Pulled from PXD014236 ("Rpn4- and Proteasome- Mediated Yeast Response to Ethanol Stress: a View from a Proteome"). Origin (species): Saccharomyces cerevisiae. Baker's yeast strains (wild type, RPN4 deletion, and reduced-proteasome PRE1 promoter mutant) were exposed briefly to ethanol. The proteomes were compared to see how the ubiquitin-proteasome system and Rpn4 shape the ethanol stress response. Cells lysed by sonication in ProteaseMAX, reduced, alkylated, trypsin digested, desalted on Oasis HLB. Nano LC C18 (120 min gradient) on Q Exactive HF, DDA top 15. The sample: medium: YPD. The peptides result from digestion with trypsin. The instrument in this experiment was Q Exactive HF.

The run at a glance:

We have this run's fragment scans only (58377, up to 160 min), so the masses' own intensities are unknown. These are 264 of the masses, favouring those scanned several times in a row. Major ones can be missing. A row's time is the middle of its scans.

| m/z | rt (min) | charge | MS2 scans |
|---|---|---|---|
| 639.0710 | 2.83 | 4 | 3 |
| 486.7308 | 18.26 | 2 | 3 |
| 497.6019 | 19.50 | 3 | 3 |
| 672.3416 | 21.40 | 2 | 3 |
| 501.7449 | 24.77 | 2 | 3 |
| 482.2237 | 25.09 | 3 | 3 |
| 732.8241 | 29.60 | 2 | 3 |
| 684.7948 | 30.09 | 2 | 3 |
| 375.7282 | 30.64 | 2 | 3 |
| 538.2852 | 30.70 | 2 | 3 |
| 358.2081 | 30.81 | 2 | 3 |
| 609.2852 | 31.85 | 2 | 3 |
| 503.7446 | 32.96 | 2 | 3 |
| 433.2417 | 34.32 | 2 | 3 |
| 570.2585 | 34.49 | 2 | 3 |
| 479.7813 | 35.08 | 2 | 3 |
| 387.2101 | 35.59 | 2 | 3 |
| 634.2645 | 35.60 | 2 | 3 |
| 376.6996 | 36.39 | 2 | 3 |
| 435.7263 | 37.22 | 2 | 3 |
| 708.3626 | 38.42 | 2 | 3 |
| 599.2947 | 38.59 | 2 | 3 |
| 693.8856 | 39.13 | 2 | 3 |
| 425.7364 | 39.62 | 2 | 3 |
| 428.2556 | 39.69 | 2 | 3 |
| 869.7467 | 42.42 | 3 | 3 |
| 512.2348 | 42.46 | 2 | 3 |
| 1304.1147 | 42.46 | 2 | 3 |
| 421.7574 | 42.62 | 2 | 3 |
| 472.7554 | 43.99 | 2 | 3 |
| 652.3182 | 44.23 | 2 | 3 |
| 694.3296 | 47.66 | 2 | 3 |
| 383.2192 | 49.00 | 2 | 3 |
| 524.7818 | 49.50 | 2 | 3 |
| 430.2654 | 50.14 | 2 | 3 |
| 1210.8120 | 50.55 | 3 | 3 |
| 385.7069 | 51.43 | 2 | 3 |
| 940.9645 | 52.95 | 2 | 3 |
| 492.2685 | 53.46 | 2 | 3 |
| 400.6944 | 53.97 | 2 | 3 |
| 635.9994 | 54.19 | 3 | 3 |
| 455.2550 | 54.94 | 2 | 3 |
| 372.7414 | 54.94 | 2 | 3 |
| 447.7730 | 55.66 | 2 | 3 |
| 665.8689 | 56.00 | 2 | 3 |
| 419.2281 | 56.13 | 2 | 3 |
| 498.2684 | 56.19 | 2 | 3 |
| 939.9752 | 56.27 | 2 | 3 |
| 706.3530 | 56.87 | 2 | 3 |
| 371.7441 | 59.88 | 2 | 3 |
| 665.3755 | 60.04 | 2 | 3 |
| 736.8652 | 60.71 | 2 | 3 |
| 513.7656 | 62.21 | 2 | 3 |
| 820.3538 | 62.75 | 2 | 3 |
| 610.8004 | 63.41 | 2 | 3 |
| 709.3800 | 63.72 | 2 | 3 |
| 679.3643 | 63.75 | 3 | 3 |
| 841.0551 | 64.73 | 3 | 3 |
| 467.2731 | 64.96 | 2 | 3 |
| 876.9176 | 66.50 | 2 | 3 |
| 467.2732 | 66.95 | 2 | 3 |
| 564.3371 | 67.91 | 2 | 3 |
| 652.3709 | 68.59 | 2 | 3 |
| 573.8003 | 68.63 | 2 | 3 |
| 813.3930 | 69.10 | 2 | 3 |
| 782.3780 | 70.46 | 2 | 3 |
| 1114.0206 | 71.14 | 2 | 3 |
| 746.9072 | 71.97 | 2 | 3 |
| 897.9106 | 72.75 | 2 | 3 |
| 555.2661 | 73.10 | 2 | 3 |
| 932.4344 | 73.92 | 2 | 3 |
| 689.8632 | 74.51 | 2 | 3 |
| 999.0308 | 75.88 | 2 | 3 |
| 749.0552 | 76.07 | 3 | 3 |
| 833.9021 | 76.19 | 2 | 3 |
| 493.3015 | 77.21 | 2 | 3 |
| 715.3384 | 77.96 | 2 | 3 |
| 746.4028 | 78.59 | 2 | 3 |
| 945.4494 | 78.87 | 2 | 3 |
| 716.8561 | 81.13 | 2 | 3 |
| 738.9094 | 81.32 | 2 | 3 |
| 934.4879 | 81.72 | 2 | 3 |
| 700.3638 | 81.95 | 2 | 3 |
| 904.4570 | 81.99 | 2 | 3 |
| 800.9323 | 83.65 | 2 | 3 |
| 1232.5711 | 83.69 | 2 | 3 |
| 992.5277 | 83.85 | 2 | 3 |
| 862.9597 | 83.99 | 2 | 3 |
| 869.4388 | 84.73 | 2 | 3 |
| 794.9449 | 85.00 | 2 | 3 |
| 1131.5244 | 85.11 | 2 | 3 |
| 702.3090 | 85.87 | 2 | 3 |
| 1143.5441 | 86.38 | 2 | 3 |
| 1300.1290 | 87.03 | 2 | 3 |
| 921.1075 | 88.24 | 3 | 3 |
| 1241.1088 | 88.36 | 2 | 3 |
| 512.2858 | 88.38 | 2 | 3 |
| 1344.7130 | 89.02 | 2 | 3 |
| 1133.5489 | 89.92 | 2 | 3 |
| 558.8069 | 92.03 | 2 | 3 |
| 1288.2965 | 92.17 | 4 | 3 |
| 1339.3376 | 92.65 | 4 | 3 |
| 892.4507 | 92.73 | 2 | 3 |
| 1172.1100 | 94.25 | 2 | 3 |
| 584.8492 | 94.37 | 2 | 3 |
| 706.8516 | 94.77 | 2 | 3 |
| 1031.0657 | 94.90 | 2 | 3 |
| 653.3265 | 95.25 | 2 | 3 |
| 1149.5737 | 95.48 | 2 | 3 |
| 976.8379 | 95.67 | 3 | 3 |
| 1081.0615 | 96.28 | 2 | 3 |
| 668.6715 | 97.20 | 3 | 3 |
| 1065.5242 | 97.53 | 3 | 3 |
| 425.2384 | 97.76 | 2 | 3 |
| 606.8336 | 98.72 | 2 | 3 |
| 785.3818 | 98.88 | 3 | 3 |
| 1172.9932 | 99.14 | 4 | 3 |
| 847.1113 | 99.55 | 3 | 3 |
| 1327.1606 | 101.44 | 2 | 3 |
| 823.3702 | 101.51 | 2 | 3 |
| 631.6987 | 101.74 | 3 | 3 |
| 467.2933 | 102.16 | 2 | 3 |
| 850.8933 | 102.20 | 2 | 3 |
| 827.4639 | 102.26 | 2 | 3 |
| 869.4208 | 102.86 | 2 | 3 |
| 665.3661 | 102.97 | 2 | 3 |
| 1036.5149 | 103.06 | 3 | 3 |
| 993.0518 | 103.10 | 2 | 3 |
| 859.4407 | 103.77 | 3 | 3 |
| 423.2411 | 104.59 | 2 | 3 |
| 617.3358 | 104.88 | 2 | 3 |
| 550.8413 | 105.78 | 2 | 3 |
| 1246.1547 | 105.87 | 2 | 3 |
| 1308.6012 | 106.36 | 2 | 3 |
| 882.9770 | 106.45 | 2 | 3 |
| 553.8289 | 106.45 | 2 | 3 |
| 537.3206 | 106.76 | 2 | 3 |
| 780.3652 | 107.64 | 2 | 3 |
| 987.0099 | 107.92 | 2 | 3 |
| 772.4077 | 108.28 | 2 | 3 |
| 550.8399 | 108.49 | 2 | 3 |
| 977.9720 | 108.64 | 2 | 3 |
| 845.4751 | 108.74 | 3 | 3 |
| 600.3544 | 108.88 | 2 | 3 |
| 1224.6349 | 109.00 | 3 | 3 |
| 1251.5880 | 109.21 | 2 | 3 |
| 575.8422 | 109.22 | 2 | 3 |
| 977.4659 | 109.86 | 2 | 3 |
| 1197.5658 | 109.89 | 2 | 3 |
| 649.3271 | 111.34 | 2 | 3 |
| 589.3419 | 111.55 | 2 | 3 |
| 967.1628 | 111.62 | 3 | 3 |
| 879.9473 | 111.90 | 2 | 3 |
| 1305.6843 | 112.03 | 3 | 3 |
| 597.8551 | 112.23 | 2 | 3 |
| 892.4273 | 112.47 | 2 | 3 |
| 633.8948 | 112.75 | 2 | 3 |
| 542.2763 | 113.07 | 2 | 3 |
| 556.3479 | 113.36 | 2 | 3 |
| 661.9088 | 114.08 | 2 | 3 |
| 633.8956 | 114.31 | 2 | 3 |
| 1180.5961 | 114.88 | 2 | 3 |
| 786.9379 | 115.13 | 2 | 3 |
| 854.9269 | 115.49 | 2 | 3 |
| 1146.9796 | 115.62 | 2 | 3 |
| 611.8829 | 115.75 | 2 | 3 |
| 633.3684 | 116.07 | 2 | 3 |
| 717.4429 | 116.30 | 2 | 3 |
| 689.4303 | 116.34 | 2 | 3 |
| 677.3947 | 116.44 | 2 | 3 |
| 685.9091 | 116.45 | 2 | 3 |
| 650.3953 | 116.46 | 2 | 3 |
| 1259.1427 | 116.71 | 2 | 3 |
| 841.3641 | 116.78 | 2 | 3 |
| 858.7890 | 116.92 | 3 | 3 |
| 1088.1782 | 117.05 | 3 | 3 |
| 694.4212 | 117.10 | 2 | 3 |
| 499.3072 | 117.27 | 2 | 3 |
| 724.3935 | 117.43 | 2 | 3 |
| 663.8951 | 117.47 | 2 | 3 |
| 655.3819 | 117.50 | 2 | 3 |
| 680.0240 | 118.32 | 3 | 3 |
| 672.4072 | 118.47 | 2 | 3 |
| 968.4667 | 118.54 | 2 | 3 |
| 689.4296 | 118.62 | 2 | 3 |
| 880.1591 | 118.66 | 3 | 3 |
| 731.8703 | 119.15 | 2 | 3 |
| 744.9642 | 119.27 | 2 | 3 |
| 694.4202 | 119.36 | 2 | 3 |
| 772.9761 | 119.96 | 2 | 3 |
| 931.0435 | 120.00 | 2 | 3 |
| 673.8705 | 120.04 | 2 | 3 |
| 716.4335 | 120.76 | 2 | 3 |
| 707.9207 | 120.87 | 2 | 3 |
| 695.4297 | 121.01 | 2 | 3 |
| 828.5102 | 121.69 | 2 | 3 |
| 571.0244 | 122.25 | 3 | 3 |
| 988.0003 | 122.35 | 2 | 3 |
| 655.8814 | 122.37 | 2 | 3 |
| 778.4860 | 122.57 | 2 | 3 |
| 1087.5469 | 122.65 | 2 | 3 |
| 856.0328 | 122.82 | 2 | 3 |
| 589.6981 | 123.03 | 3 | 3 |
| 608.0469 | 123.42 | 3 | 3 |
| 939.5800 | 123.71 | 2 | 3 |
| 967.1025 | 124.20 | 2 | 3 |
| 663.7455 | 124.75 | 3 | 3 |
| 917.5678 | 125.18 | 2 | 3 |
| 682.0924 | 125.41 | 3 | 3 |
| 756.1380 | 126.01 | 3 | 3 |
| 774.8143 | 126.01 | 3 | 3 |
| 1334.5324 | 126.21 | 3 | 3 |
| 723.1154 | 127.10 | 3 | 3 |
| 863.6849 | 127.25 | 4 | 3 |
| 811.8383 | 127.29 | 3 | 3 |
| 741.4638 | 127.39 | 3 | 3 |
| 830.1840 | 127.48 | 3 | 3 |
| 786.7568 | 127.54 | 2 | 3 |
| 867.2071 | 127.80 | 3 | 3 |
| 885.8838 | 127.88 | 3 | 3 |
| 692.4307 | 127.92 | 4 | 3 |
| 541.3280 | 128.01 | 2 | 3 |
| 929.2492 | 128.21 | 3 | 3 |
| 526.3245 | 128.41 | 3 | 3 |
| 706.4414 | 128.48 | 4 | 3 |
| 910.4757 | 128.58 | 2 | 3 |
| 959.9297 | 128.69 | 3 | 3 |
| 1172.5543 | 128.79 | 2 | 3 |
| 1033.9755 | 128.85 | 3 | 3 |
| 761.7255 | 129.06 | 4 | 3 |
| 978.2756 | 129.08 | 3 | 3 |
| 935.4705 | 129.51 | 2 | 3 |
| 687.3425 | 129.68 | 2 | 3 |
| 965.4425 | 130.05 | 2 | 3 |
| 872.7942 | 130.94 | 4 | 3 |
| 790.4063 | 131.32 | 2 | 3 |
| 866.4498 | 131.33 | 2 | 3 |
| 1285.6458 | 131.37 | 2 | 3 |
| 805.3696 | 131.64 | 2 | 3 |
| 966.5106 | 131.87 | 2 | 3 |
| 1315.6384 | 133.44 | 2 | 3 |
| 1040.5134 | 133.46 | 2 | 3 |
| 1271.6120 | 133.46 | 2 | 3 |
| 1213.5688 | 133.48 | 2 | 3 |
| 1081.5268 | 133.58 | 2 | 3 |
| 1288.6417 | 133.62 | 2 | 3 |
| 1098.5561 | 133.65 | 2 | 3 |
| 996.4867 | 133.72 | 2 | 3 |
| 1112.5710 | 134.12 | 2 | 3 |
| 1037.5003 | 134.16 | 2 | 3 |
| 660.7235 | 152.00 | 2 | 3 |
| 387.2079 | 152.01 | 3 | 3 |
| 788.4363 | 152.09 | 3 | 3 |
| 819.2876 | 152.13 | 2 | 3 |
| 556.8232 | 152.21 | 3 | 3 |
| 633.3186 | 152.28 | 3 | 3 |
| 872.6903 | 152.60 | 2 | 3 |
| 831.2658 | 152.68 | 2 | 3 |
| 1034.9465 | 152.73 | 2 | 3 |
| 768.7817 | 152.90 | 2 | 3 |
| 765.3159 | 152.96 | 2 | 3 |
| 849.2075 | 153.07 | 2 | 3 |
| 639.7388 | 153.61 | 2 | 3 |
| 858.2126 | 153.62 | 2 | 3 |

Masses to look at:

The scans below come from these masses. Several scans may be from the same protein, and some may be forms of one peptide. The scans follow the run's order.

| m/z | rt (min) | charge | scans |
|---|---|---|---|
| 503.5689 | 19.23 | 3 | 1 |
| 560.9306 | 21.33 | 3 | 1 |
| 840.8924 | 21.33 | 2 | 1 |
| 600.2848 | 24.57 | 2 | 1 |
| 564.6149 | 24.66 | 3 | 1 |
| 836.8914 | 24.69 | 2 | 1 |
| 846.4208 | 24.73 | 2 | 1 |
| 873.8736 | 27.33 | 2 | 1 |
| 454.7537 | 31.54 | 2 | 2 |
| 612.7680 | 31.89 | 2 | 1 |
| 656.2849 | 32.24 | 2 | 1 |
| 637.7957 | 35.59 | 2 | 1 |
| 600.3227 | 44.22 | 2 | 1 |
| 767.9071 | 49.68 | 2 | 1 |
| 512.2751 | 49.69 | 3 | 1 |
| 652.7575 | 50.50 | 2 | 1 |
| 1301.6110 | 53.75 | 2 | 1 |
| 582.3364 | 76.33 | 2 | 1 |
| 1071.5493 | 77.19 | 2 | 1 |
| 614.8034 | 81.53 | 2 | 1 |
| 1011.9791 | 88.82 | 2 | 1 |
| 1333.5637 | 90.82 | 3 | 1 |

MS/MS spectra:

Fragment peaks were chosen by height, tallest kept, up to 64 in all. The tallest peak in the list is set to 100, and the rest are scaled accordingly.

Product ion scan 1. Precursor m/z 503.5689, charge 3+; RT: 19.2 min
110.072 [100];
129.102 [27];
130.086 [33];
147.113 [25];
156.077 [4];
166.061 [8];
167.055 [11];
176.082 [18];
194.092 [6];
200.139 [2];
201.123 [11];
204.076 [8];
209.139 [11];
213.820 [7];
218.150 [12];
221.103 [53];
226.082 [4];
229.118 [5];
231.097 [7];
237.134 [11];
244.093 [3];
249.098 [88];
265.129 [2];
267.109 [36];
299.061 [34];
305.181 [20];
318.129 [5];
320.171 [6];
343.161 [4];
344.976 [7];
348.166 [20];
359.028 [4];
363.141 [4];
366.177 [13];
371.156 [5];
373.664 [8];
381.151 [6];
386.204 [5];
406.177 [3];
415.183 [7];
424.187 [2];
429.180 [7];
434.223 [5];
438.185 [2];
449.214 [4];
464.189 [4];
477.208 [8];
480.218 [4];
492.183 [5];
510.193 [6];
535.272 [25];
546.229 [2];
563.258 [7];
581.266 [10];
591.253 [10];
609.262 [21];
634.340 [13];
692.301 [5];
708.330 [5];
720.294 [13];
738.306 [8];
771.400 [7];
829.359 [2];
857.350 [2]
Sequences that fit:
1. EHVENEHVTESAK	0.99
Ions assigned:
  110.072 imm(H)
  129.102 y1-H2O
  130.086 y1-NH3
  147.113 y1
  200.139 y2-H2O
  201.123 y2-NH3
  209.139 int HV-CO
  218.150 y2
  226.082 int EN-H2O
  229.118 int VE
  231.097 int TE
  237.134 int HV
  244.093 int EN
  249.098 b2-H2O
  267.109 b2
  305.181 y3
  318.129 int TES
  343.161 int VEN
  348.166 b3-H2O
  363.141 int NEH-H2O
  366.177 b3
  381.151 int NEH
  386.204 y7++
  429.180 b7-H2O++
  434.223 y4
  438.185 b7++
  477.208 b4-H2O
  480.218 int HVEN
  510.193 int ENEH
  535.272 y5
  563.258 y10-H2O++
  581.266 a5
  591.253 b5-H2O
  609.262 b5
  634.340 y6
  720.294 b6-H2O
  738.306 b6
  771.400 y7
  857.350 b7-H2O

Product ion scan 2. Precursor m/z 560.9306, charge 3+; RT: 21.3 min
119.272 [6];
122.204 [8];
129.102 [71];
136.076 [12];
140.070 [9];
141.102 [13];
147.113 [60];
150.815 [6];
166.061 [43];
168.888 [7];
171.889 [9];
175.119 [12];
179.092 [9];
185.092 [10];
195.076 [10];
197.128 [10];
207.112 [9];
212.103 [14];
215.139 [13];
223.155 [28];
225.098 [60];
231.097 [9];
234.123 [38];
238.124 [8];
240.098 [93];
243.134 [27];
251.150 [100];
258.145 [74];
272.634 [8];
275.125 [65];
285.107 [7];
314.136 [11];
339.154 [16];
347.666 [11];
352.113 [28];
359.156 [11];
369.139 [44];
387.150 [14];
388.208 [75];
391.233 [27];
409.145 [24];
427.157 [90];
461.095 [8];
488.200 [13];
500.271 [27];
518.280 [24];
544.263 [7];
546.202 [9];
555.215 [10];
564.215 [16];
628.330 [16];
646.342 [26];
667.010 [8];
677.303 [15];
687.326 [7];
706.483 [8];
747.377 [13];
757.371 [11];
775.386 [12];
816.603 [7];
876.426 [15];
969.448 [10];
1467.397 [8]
Sequences that fit:
1. LHHSSDQTEQELEK	0.99
Ions assigned:
  129.102 y1-H2O
  147.113 y1
  223.155 a2
  238.124 b4++
  251.150 b2
  258.145 y2-H2O
  272.634 b5-H2O++
  339.154 b6++
  359.156 int QTE
  369.139 int EQE-H2O
  387.150 int EQE
  388.208 b3
  427.157 int HSSD
  488.200 int TEQE
  500.271 y4-H2O
  518.280 y4
  544.263 b5-H2O
  628.330 y5-H2O
  646.342 y5
  677.303 b6
  757.371 y6-H2O
  775.386 y6
  876.426 y7

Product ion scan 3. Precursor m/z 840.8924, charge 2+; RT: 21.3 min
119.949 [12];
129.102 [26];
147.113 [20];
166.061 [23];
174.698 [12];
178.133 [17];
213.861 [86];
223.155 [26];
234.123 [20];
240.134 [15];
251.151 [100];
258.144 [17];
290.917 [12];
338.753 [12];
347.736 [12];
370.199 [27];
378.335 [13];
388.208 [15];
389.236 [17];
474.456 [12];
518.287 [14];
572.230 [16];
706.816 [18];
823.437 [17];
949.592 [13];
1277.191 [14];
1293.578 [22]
Same neutral mass as scan 2, at another charge and at about the same time. Recurring here: that scan's b2, b3, y1 and y4.
Sequences that fit:
1. LHHSSDQTEQELEK	0.90
Ions assigned:
  129.102 y1-H2O
  147.113 y1
  223.155 a2
  251.151 b2
  258.144 y2-H2O
  370.199 b3-H2O
  388.208 b3
  389.236 y3
  518.287 y4
  706.816 y12-H2O++
  1293.578 y11

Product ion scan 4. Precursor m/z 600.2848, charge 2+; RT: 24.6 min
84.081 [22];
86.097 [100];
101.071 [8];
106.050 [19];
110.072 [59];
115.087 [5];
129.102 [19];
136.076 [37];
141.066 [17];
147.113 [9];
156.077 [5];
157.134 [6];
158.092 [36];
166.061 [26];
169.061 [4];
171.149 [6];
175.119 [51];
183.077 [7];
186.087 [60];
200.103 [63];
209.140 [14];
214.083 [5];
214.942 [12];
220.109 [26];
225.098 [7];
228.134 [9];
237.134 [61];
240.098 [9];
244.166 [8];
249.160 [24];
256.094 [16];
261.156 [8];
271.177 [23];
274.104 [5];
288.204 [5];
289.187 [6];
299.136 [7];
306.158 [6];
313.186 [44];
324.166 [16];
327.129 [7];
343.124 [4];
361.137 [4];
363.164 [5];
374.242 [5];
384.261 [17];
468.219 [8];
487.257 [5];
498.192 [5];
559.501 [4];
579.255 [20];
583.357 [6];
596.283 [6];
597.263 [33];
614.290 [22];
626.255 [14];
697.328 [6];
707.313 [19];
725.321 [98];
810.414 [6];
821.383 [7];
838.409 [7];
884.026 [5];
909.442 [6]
Sequences that fit:
1. VHSGSEQLANAS	0.99
Ions assigned:
  86.097 imm(L/I)
  101.071 imm(Q)
  106.050 y1
  110.072 imm(H)
  158.092 int AN-CO
  186.087 int AN
  209.140 a2
  225.098 int HS
  237.134 b2
  274.104 y3-NH3
  299.136 b6++
  306.158 b3-H2O
  313.186 int QLA
  324.166 b3
  361.137 int SGSE
  363.164 b7++
  468.219 b5
  579.255 b6-H2O
  597.263 b6
  697.328 a7
  707.313 b7-H2O
  725.321 b7
  810.414 a8
  821.383 b8-NH3
  838.409 b8
  909.442 b9

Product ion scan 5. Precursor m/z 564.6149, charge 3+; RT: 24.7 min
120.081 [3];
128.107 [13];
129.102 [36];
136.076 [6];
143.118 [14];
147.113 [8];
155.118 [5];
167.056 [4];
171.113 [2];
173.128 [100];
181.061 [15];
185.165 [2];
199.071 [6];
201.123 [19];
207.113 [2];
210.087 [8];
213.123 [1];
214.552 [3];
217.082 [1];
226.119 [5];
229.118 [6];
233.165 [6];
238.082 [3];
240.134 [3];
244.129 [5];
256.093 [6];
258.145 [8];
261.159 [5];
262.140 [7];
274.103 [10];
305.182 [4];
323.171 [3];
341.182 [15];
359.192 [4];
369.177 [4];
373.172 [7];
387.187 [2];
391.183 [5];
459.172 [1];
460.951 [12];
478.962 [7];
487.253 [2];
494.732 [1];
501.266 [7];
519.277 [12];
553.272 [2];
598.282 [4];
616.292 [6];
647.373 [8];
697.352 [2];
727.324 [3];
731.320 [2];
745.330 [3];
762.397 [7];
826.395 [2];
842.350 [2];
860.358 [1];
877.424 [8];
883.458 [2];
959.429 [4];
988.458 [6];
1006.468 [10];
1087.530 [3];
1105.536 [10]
Sequences that fit:
1. TVESGIVEDDKKEDK	0.98
Ions assigned:
  129.102 y1-H2O
  143.118 int GI-CO
  147.113 y1
  171.113 int GI
  173.128 a2
  199.071 int ES-H2O
  201.123 b2
  217.082 int ES
  229.118 int VE
  240.134 int KE-H2O
  244.129 y2-H2O
  256.093 int ESG-H2O
  258.145 int KE
  262.140 y2
  274.103 int ESG
  373.172 y3-H2O
  387.187 int ESGI
  391.183 y3
  459.172 int VEDD
  487.253 int DDKK
  494.732 y8-H2O++
  501.266 y4-H2O
  519.277 y4
  553.272 y9++
  647.373 y5
  762.397 y6
  877.424 y7
  988.458 y8-H2O
  1006.468 y8
  1087.530 y9-H2O
  1105.536 y9

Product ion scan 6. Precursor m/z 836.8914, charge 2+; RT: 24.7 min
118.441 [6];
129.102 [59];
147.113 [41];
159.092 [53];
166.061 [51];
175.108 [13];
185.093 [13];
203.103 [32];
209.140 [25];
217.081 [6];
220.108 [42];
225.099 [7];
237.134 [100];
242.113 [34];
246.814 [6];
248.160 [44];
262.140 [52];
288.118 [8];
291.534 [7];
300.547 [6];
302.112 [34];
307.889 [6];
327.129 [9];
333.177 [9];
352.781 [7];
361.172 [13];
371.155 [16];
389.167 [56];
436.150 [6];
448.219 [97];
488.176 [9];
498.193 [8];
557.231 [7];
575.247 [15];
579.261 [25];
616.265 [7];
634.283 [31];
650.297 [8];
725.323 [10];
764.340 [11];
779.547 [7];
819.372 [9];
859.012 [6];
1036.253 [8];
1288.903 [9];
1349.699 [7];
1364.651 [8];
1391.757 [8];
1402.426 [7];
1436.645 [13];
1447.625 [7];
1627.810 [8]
Compared with scan 4, this peptide measures about 473.21 Da heavier. Shared peaks include that scan's b2 and b7. Moved by the same mass: scan 4's y1 to 579.261 (y5 here).
Sequences that fit:
1. VHSGSEQLANASEDTK	0.90
Ions assigned:
  129.102 y1-H2O
  147.113 y1
  209.140 a2
  237.134 b2
  248.160 y2
  288.118 int ASE
  579.261 y5
  650.297 y6
  725.323 b7
  764.340 y7
  1436.645 y14

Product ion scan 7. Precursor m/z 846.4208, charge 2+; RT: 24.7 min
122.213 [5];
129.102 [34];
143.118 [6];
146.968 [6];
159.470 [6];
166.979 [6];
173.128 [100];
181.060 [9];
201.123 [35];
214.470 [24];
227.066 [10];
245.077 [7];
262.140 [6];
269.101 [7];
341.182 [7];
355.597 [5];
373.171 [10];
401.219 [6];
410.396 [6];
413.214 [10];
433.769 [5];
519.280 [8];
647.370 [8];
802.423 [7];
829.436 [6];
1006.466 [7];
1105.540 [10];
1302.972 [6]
The same neutral mass as scan 5, in a different charge state and at about the same time. Shared peaks include scan 5's b2, y2, y4, y5, y8 and y9.
Sequences that fit:
1. TVESGIVEDDKKEDK	0.90
Ions assigned:
  129.102 y1-H2O
  173.128 a2
  201.123 b2
  227.066 int ED-H2O
  245.077 int ED
  262.140 y2
  373.171 y3-H2O
  519.280 y4
  647.370 y5
  1006.466 y8
  1105.540 y9

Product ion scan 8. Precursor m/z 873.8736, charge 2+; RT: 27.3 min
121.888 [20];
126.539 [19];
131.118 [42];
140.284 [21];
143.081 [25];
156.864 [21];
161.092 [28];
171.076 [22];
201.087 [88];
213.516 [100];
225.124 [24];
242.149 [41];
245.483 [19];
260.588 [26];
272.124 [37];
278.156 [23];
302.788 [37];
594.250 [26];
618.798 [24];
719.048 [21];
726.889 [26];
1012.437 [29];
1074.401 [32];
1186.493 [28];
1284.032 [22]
Sequences that fit:
1. LQSSDHTQDSSEAAEAA	0.90
Ions assigned:
  143.081 y2-H2O
  161.092 y2
  225.124 b2-NH3
  242.149 b2
  272.124 y3-H2O
  1012.437 b9
  1186.493 b11

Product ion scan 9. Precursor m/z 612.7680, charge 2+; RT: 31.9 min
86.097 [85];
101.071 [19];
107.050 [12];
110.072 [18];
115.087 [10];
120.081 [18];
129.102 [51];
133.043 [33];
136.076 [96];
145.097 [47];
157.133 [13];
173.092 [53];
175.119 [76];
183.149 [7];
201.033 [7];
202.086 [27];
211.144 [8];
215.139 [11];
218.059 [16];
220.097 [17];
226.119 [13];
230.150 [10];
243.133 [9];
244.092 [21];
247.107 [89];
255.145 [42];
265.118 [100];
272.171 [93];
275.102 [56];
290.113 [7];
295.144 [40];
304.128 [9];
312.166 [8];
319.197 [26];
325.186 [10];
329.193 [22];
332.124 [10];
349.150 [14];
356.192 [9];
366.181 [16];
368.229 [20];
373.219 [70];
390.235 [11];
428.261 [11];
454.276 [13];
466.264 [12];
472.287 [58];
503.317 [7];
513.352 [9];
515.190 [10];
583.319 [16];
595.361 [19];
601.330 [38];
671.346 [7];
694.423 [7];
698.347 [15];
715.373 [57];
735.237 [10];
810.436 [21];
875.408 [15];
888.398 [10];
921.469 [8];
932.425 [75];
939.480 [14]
Sequences that fit:
1. EYGC(+57.02)NEVTPR	0.99
Ions assigned:
  133.043 imm(C(cam))
  136.076 imm(Y)
  175.119 y1
  218.059 int GC(+57.02)
  244.092 int NE
  255.145 y2-NH3
  265.118 a2
  272.171 y2
  275.102 b2-H2O
  332.124 b3-H2O
  356.192 y3-NH3
  373.219 y3
  454.276 y4-H2O
  472.287 y4
  583.319 y5-H2O
  601.330 y5
  698.347 y6-NH3
  715.373 y6
  735.237 b6-H2O
  875.408 y7
  932.425 y8

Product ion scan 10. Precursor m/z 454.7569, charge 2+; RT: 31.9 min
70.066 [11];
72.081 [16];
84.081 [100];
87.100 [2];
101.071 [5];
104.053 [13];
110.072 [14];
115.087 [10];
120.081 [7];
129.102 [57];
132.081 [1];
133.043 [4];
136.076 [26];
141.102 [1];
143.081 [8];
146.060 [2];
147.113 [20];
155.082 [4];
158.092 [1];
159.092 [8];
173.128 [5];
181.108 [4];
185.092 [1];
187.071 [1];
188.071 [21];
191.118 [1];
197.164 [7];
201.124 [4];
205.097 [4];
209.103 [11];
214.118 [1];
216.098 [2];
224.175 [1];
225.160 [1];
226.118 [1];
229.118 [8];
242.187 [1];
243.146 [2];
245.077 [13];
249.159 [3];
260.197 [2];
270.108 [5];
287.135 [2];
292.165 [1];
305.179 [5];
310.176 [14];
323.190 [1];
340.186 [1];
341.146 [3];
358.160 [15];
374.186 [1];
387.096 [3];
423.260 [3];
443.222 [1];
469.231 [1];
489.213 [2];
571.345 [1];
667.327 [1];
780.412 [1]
Sequences that fit:
1. KLDELYK	0.95
Ions assigned:
  84.081 imm(K-NH3)
  129.102 y1-H2O
  136.076 imm(Y)
  147.113 y1
  224.175 b2-H2O
  225.160 b2-NH3
  242.187 b2
  292.165 y2-H2O
  310.176 y2
  340.186 b3-NH3
  423.260 y3
  469.231 b4-NH3
  667.327 y5
  780.412 y6

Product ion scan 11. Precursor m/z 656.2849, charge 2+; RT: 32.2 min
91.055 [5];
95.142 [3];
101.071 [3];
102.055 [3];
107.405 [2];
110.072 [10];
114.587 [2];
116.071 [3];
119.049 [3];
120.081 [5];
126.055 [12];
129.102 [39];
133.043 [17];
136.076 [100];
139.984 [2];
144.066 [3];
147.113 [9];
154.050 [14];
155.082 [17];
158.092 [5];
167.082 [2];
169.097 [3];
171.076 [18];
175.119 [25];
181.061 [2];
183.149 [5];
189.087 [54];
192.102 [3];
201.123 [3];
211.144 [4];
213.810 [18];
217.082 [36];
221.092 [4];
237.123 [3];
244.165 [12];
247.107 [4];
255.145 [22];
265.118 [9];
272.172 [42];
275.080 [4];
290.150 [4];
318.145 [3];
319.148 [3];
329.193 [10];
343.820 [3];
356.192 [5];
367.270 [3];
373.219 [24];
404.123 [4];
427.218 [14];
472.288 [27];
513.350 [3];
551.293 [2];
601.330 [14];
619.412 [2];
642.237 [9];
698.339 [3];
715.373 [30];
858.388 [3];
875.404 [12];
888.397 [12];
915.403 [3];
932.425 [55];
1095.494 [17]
Relative to scan 9, the neutral mass is about 87.03 Da heavier. Shared peaks include scan 9's y1, y2, y3, y4, y5, y6, y7 and y8.
Sequences that fit:
1. SEYGC(+57.02)NEVTPR	0.99
Ions assigned:
  102.055 imm(E)
  133.043 imm(C(cam))
  136.076 imm(Y)
  158.092 y1-NH3
  175.119 y1
  189.087 a2
  201.123 int VT
  217.082 b2
  221.092 int YG
  255.145 y2-NH3
  272.172 y2
  275.080 int C(+57.02)N
  356.192 y3-NH3
  373.219 y3
  404.123 int C(+57.02)NE
  427.218 int EVTP
  472.288 y4
  601.330 y5
  715.373 y6
  875.404 y7
  915.403 y8-NH3
  932.425 y8
  1095.494 y9

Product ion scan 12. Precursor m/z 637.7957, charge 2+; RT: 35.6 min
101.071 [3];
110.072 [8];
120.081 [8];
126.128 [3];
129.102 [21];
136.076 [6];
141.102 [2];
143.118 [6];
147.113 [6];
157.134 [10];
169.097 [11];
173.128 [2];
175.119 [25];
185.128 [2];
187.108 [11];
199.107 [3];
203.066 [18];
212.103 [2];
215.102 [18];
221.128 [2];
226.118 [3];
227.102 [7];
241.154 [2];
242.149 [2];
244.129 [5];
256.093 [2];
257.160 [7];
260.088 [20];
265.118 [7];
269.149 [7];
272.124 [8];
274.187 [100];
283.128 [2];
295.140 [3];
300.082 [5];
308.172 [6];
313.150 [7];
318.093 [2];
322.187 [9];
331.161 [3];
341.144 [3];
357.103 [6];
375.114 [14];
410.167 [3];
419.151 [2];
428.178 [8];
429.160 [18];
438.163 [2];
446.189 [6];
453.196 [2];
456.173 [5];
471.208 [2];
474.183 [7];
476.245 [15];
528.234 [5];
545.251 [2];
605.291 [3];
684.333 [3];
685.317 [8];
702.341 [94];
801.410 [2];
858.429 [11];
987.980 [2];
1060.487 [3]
Sequences that fit:
1. VDSDGVPESDVR	0.99
Ions assigned:
  175.119 y1
  187.108 a2
  199.107 int PE-CO
  203.066 int DS
  215.102 b2
  227.102 int PE
  257.160 y2-NH3
  260.088 int SDG
  272.124 int DGV
  274.187 y2
  300.082 int DSD-H2O
  318.093 int DSD
  375.114 int DSDG
  429.160 int PESD
  446.189 a5
  456.173 b5-H2O
  474.183 b5
  476.245 y4
  605.291 y5
  684.333 y6-H2O
  685.317 y6-NH3
  702.341 y6
  801.410 y7
  858.429 y8
  1060.487 y10

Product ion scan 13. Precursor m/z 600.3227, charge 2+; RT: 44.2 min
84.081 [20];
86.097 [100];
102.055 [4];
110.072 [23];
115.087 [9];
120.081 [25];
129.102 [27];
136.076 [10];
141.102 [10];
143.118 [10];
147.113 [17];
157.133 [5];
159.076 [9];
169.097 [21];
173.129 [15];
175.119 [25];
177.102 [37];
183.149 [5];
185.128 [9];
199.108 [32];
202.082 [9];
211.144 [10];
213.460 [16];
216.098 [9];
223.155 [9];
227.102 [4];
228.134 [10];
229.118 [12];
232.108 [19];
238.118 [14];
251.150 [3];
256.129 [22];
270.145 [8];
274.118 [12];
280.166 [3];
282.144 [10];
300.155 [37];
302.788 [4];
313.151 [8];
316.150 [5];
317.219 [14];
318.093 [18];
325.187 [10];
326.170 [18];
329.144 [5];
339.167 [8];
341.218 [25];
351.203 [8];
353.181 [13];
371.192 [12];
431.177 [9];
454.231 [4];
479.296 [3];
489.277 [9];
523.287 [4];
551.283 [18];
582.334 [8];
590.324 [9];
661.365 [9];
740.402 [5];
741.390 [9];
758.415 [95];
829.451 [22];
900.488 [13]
Sequences that fit:
1. ADLAAPATSINR	0.99
Ions assigned:
  86.097 imm(L/I)
  159.076 a2
  175.119 y1
  270.145 int PAT
  282.144 b3-H2O
  300.155 b3
  353.181 b4-H2O
  371.192 b4
  489.277 y4
  590.324 y5
  661.365 y6
  740.402 y7-H2O
  741.390 y7-NH3
  758.415 y7
  829.451 y8
  900.488 y9

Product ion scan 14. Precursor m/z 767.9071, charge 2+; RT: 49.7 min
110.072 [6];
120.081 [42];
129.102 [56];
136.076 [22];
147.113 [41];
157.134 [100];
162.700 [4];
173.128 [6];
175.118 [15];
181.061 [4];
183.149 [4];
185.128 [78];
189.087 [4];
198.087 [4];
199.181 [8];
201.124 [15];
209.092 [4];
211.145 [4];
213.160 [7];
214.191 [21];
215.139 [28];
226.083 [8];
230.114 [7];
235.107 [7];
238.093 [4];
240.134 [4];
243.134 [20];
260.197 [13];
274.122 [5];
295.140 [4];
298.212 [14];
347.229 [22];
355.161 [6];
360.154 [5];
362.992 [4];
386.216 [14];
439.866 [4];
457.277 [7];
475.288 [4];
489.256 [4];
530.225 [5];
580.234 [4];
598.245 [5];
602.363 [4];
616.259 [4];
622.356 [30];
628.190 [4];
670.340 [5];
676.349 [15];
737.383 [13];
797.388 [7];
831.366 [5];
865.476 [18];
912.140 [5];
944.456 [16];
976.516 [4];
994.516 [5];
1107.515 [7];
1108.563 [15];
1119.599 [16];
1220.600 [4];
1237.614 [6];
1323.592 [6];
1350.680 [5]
Sequences that fit:
1. AILENEKDFQSLK	0.99
Ions assigned:
  120.081 imm(F)
  129.102 y1-H2O
  147.113 y1
  157.134 a2
  173.128 int SL-CO
  185.128 b2
  201.124 int SL
  215.139 int LE-CO
  243.134 int LE
  260.197 y2
  298.212 b3
  347.229 y3
  457.277 y4-H2O
  475.288 y4
  622.356 y5
  670.340 b6
  737.383 y6
  865.476 y7
  976.516 y8-H2O
  994.516 y8
  1108.563 y9
  1237.614 y10
  1350.680 y11

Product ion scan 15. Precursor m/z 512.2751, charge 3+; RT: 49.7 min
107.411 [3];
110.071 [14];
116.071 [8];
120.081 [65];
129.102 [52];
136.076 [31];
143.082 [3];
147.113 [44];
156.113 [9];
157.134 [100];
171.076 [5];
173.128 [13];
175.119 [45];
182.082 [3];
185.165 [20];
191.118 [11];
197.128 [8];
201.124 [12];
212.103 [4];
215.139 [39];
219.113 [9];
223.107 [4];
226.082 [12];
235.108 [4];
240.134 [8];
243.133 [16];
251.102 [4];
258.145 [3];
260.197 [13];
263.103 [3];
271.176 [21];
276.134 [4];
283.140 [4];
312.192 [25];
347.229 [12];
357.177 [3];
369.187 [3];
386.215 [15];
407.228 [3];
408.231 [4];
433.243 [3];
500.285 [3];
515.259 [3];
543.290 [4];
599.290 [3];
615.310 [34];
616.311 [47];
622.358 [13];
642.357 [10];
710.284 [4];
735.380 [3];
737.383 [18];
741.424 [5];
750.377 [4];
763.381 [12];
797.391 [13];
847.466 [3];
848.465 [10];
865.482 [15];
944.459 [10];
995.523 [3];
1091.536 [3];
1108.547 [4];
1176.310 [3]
Same neutral mass as scan 14, in a different charge state and at about the same time. Shared peaks include scan 14's y1, y2, y3, y5, y6 and y7.
Sequences that fit:
1. AILENEKDFQSLK	0.99
Ions assigned:
  120.081 imm(F)
  129.102 y1-H2O
  147.113 y1
  157.134 a2
  260.197 y2
  347.229 y3
  357.177 int LEN
  433.243 y7++
  622.358 y5
  737.383 y6
  847.466 y7-H2O
  865.482 y7
  1091.536 y9-NH3

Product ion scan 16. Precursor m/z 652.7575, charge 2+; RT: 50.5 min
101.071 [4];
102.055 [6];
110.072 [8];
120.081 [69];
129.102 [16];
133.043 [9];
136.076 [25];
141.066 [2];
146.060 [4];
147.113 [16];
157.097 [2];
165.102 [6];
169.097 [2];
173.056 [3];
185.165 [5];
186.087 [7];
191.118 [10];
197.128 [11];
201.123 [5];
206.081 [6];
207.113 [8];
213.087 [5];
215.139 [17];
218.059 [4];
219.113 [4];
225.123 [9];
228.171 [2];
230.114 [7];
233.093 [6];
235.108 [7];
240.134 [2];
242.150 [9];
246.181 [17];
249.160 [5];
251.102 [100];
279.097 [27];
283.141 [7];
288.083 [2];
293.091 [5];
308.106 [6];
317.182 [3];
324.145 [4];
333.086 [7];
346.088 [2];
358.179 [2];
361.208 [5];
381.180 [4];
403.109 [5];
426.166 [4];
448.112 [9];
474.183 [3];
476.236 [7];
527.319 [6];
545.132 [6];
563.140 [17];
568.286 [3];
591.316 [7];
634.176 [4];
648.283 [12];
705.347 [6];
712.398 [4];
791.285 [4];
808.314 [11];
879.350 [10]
Sequences that fit:
1. DYFAC(+57.02)GDDDVK	0.99
Ions assigned:
  120.081 imm(F)
  129.102 y1-H2O
  133.043 imm(C(cam))
  136.076 imm(Y)
  147.113 y1
  173.056 int GD
  191.118 int FA-CO
  218.059 int C(+57.02)G
  219.113 int FA
  228.171 y2-H2O
  246.181 y2
  251.102 a2
  279.097 b2
  288.083 int GDD
  333.086 int C(+57.02)GD
  346.088 int DDD
  361.208 y3
  403.109 int GDDD
  426.166 b3
  448.112 int C(+57.02)GDD
  476.236 y4
  648.283 y6
  791.285 y7-NH3
  808.314 y7
  879.350 y8

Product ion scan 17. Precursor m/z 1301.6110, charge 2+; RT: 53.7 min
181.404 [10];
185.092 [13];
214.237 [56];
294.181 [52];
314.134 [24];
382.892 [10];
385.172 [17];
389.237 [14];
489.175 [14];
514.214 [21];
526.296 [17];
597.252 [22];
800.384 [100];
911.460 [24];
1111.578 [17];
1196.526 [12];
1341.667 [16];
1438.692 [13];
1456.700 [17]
Sequences that fit:
1. TEPSEAETTTVNTESLGQAEHEIK at M+1	0.55
Ions assigned:
  314.134 int EPS
  385.172 int PSEA
  389.237 y3
  514.214 int PSEAE
  526.296 y4
  597.252 b6-H2O
  911.460 y8
  1111.578 y10
  1341.667 y12
  1438.692 y13-NH3

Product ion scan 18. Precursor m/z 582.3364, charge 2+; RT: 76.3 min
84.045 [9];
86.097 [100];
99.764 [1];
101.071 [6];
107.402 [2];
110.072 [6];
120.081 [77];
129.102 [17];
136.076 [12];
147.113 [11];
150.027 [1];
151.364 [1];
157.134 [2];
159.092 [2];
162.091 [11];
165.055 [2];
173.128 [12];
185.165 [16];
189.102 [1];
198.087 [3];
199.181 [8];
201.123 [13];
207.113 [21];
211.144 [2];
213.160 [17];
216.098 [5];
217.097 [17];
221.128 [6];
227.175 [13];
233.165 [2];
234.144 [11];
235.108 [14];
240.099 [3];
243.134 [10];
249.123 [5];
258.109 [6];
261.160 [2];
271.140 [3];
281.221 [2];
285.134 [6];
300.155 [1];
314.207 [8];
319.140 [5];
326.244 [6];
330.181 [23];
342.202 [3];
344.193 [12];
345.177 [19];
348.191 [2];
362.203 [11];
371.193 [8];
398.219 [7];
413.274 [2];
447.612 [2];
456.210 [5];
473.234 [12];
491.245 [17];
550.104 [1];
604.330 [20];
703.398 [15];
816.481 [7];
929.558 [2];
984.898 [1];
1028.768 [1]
Sequences that fit:
1. FSLLVIEQSK	0.99
Ions assigned:
  84.045 imm(E-H2O)
  86.097 imm(L/I)
  101.071 imm(Q)
  120.081 imm(F)
  129.102 y1-H2O
  147.113 y1
  173.128 int SL-CO
  185.165 int LV-CO
  198.087 int QS-H2O
  199.181 int LL-CO
  201.123 int SL
  207.113 a2
  213.160 int LV
  216.098 int QS
  217.097 b2-H2O
  227.175 int LL
  234.144 y2
  235.108 b2
  240.099 int EQ-H2O
  243.134 int IE
  258.109 int EQ
  314.207 int SLL
  326.244 int LLV
  330.181 b3-H2O
  342.202 int VIE
  344.193 y3-H2O
  345.177 y3-NH3
  348.191 b3
  362.203 y3
  371.193 int IEQ
  413.274 int SLLV
  473.234 y4-H2O
  491.245 y4
  604.330 y5
  703.398 y6
  816.481 y7
  929.558 y8

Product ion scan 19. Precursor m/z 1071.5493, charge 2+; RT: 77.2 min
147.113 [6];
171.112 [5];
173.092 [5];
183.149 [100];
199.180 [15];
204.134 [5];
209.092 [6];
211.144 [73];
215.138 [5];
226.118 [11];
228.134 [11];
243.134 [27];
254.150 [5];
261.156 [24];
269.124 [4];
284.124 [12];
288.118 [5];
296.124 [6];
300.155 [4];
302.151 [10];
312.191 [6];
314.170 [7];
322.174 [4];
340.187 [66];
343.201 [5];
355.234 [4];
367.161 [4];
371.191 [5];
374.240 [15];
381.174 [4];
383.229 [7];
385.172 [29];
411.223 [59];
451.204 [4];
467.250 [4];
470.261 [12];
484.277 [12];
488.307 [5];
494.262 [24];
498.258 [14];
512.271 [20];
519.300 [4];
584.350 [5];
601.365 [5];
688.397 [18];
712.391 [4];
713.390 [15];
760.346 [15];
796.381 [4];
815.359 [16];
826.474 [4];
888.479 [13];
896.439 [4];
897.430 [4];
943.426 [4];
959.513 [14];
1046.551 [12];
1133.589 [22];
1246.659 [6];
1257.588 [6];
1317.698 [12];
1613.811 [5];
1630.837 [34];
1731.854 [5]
Sequences that fit:
1. PLEATPSEALSSAAESNILNK	0.99
Ions assigned:
  147.113 y1
  173.092 int AT
  183.149 a2
  211.144 b2
  215.138 int LE-CO
  228.134 int NI
  243.134 int LE
  261.156 y2
  288.118 int SEA
  312.191 a3
  314.170 int LEA
  322.174 b3-H2O
  340.187 b3
  374.240 y3
  383.229 a4
  385.172 int PSEA
  411.223 b4
  484.277 a5
  494.262 b5-H2O
  498.258 int PSEAL
  512.271 b5
  601.365 y5
  688.397 y6
  888.479 y8
  896.439 b9
  959.513 y9
  1046.551 y10
  1133.589 y11
  1246.659 y12
  1317.698 y13
  1613.811 y16-NH3
  1630.837 y16
  1731.854 y17

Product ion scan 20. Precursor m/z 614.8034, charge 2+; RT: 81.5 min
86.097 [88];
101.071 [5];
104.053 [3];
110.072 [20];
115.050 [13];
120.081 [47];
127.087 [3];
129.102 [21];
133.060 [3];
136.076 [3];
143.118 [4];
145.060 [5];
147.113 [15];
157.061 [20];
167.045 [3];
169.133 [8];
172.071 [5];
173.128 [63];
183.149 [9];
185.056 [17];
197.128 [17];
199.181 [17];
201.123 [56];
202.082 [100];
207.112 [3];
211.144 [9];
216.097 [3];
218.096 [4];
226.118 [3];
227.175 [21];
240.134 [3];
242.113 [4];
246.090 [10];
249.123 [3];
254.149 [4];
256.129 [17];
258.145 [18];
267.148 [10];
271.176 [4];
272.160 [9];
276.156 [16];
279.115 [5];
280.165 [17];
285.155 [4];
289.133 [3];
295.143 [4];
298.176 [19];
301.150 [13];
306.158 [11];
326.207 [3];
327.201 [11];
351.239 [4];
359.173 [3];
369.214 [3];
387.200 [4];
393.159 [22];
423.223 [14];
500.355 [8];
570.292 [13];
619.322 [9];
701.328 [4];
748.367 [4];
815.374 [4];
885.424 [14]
Sequences that fit:
1. SNVINMFFEK	0.99
Ions assigned:
  86.097 imm(L/I)
  104.053 imm(M)
  120.081 imm(F)
  129.102 y1-H2O
  147.113 y1
  185.056 b2-NH3
  202.082 b2
  258.145 y2-H2O
  276.156 y2
  301.150 b3
  327.201 int NVI
  359.173 int INM
  393.159 int NMF
  423.223 y3
  570.292 y4
  701.328 y5
  815.374 y6

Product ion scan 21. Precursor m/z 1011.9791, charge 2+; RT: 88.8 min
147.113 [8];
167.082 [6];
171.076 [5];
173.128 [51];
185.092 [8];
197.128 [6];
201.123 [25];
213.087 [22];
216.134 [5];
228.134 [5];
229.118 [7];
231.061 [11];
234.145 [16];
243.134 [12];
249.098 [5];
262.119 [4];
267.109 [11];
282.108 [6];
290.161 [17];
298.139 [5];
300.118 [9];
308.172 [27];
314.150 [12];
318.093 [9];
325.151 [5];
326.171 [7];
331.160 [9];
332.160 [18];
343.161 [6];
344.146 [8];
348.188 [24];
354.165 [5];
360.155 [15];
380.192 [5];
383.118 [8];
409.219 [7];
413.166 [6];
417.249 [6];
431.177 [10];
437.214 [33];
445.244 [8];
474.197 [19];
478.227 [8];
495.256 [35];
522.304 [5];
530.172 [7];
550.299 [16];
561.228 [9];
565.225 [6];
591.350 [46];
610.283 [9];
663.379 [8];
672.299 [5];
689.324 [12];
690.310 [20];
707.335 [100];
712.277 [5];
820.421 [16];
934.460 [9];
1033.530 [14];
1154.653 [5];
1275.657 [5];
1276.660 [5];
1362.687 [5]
Sequences that fit:
1. SLDDSTELEVNLPDFNSK	0.99
Ions assigned:
  147.113 y1
  173.128 a2
  185.092 int PD-CO
  201.123 b2
  213.087 int PD
  216.134 y2-H2O
  228.134 int NL
  229.118 int LD
  231.061 int DD
  234.145 y2
  243.134 int EL
  262.119 int FN
  298.139 b3-H2O
  318.093 int DDS
  325.151 int EVN-H2O
  326.171 int LPD
  331.160 y3-NH3
  343.161 int EVN
  344.146 int LDD
  348.188 y3
  360.155 int PDF
  413.166 b4-H2O
  431.177 b4
  474.197 int PDFN
  478.227 y4-NH3
  495.256 y4
  561.228 int PDFNS
  610.283 y5
  689.324 y6-H2O
  690.310 y6-NH3
  707.335 y6
  820.421 y7
  934.460 y8
  1033.530 y9
  1275.657 y11
  1276.660 y11 M+1

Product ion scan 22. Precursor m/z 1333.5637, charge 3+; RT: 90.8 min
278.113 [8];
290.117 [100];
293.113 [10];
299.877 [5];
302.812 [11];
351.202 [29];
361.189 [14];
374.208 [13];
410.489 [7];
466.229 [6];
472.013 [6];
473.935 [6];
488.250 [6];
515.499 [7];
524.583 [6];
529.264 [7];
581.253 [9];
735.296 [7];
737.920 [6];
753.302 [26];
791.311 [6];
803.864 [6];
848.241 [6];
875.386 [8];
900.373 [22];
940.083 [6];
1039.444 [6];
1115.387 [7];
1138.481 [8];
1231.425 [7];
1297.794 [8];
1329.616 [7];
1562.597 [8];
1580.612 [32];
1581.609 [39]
Sequences that fit:
1. TMGVPLYNASNDQIGGDVYEEYPDDDTHFGDDDFGK at M+2	0.60
Ions assigned:
  278.113 int YN
  290.117 b3
  293.113 int YE
  351.202 y3
  374.208 int PLY
  466.229 y4
  488.250 int PLYN
  581.253 y5
  735.296 y7-H2O
  753.302 y7
  900.373 y8
  1138.481 y10
  1562.597 y14-H2O
  1580.612 y14
  1581.609 y14 M+1

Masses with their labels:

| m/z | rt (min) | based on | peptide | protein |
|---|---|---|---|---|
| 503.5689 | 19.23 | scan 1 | EHVENEHVTESAK | SMI1 |
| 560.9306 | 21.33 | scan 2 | LHHSSDQTEQELEK | CSR1 |
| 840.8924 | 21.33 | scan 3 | LHHSSDQTEQELEK | CSR1 |
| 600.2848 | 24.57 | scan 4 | VHSGSEQLANAS | YRB2 |
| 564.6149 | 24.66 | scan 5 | TVESGIVEDDKKEDK | YRB2 |
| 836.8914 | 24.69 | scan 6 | VHSGSEQLANASEDTK | YRB2 |
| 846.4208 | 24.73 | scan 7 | TVESGIVEDDKKEDK | YRB2 |
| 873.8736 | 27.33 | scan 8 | LQSSDHTQDSSEAAEAA | CSR1 |
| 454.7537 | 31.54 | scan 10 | KLDELYK | CDC37 |
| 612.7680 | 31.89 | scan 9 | EYGC(+57.02)NEVTPR | GAS1 |
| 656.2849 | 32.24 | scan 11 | SEYGC(+57.02)NEVTPR | GAS1 |
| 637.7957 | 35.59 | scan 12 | VDSDGVPESDVR | CPR7 |
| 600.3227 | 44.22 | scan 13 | ADLAAPATSINR | GAS1 |
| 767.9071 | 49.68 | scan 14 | AILENEKDFQSLK | CDC37 |
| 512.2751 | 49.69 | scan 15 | AILENEKDFQSLK | CDC37 |
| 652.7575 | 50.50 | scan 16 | DYFAC(+57.02)GDDDVK | GAS1 |
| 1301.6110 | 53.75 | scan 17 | TEPSEAETTTVNTESLGQAEHEIK at M+1 (uncertain) | SMI1, if the peptide is right |
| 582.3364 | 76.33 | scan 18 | FSLLVIEQSK | CSR1 |
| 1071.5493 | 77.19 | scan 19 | PLEATPSEALSSAAESNILNK | CDC37 |
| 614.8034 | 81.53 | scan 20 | SNVINMFFEK | CDC37 |
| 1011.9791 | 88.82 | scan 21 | SLDDSTELEVNLPDFNSK | CDC37 |
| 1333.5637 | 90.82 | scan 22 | TMGVPLYNASNDQIGGDVYEEYPDDDTHFGDDDFGK at M+2 (uncertain) | CPR7, if the peptide is right |

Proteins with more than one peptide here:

- Scans 2, 3, 8 and 18: 3 peptides of Phosphatidylinositol transfer protein CSR1 (CSR1, Q06705). These scans cover residues 59-75 and 188-211 of its 408 residues.
- Scans 4, 5, 6 and 7: 3 peptides of Ran-specific GTPase-activating protein 2 (YRB2, P40517). These scans cover residues 83-97 and 177-192 of its 327 residues.
- Scans 9, 11, 13 and 16: 4 peptides of 1,3-beta-glucanosyltransferase GAS1 (GAS1, P22146). These scans cover residues 116-127, 212-222 and 261-271 of its 559 residues.
- Scans 10, 14, 15, 19, 20 and 21: 5 peptides of Hsp90 co-chaperone Cdc37 (CDC37, P06101). These scans cover residues 159-165, 194-214, 318-327, 379-396 and 456-468 of its 506 residues.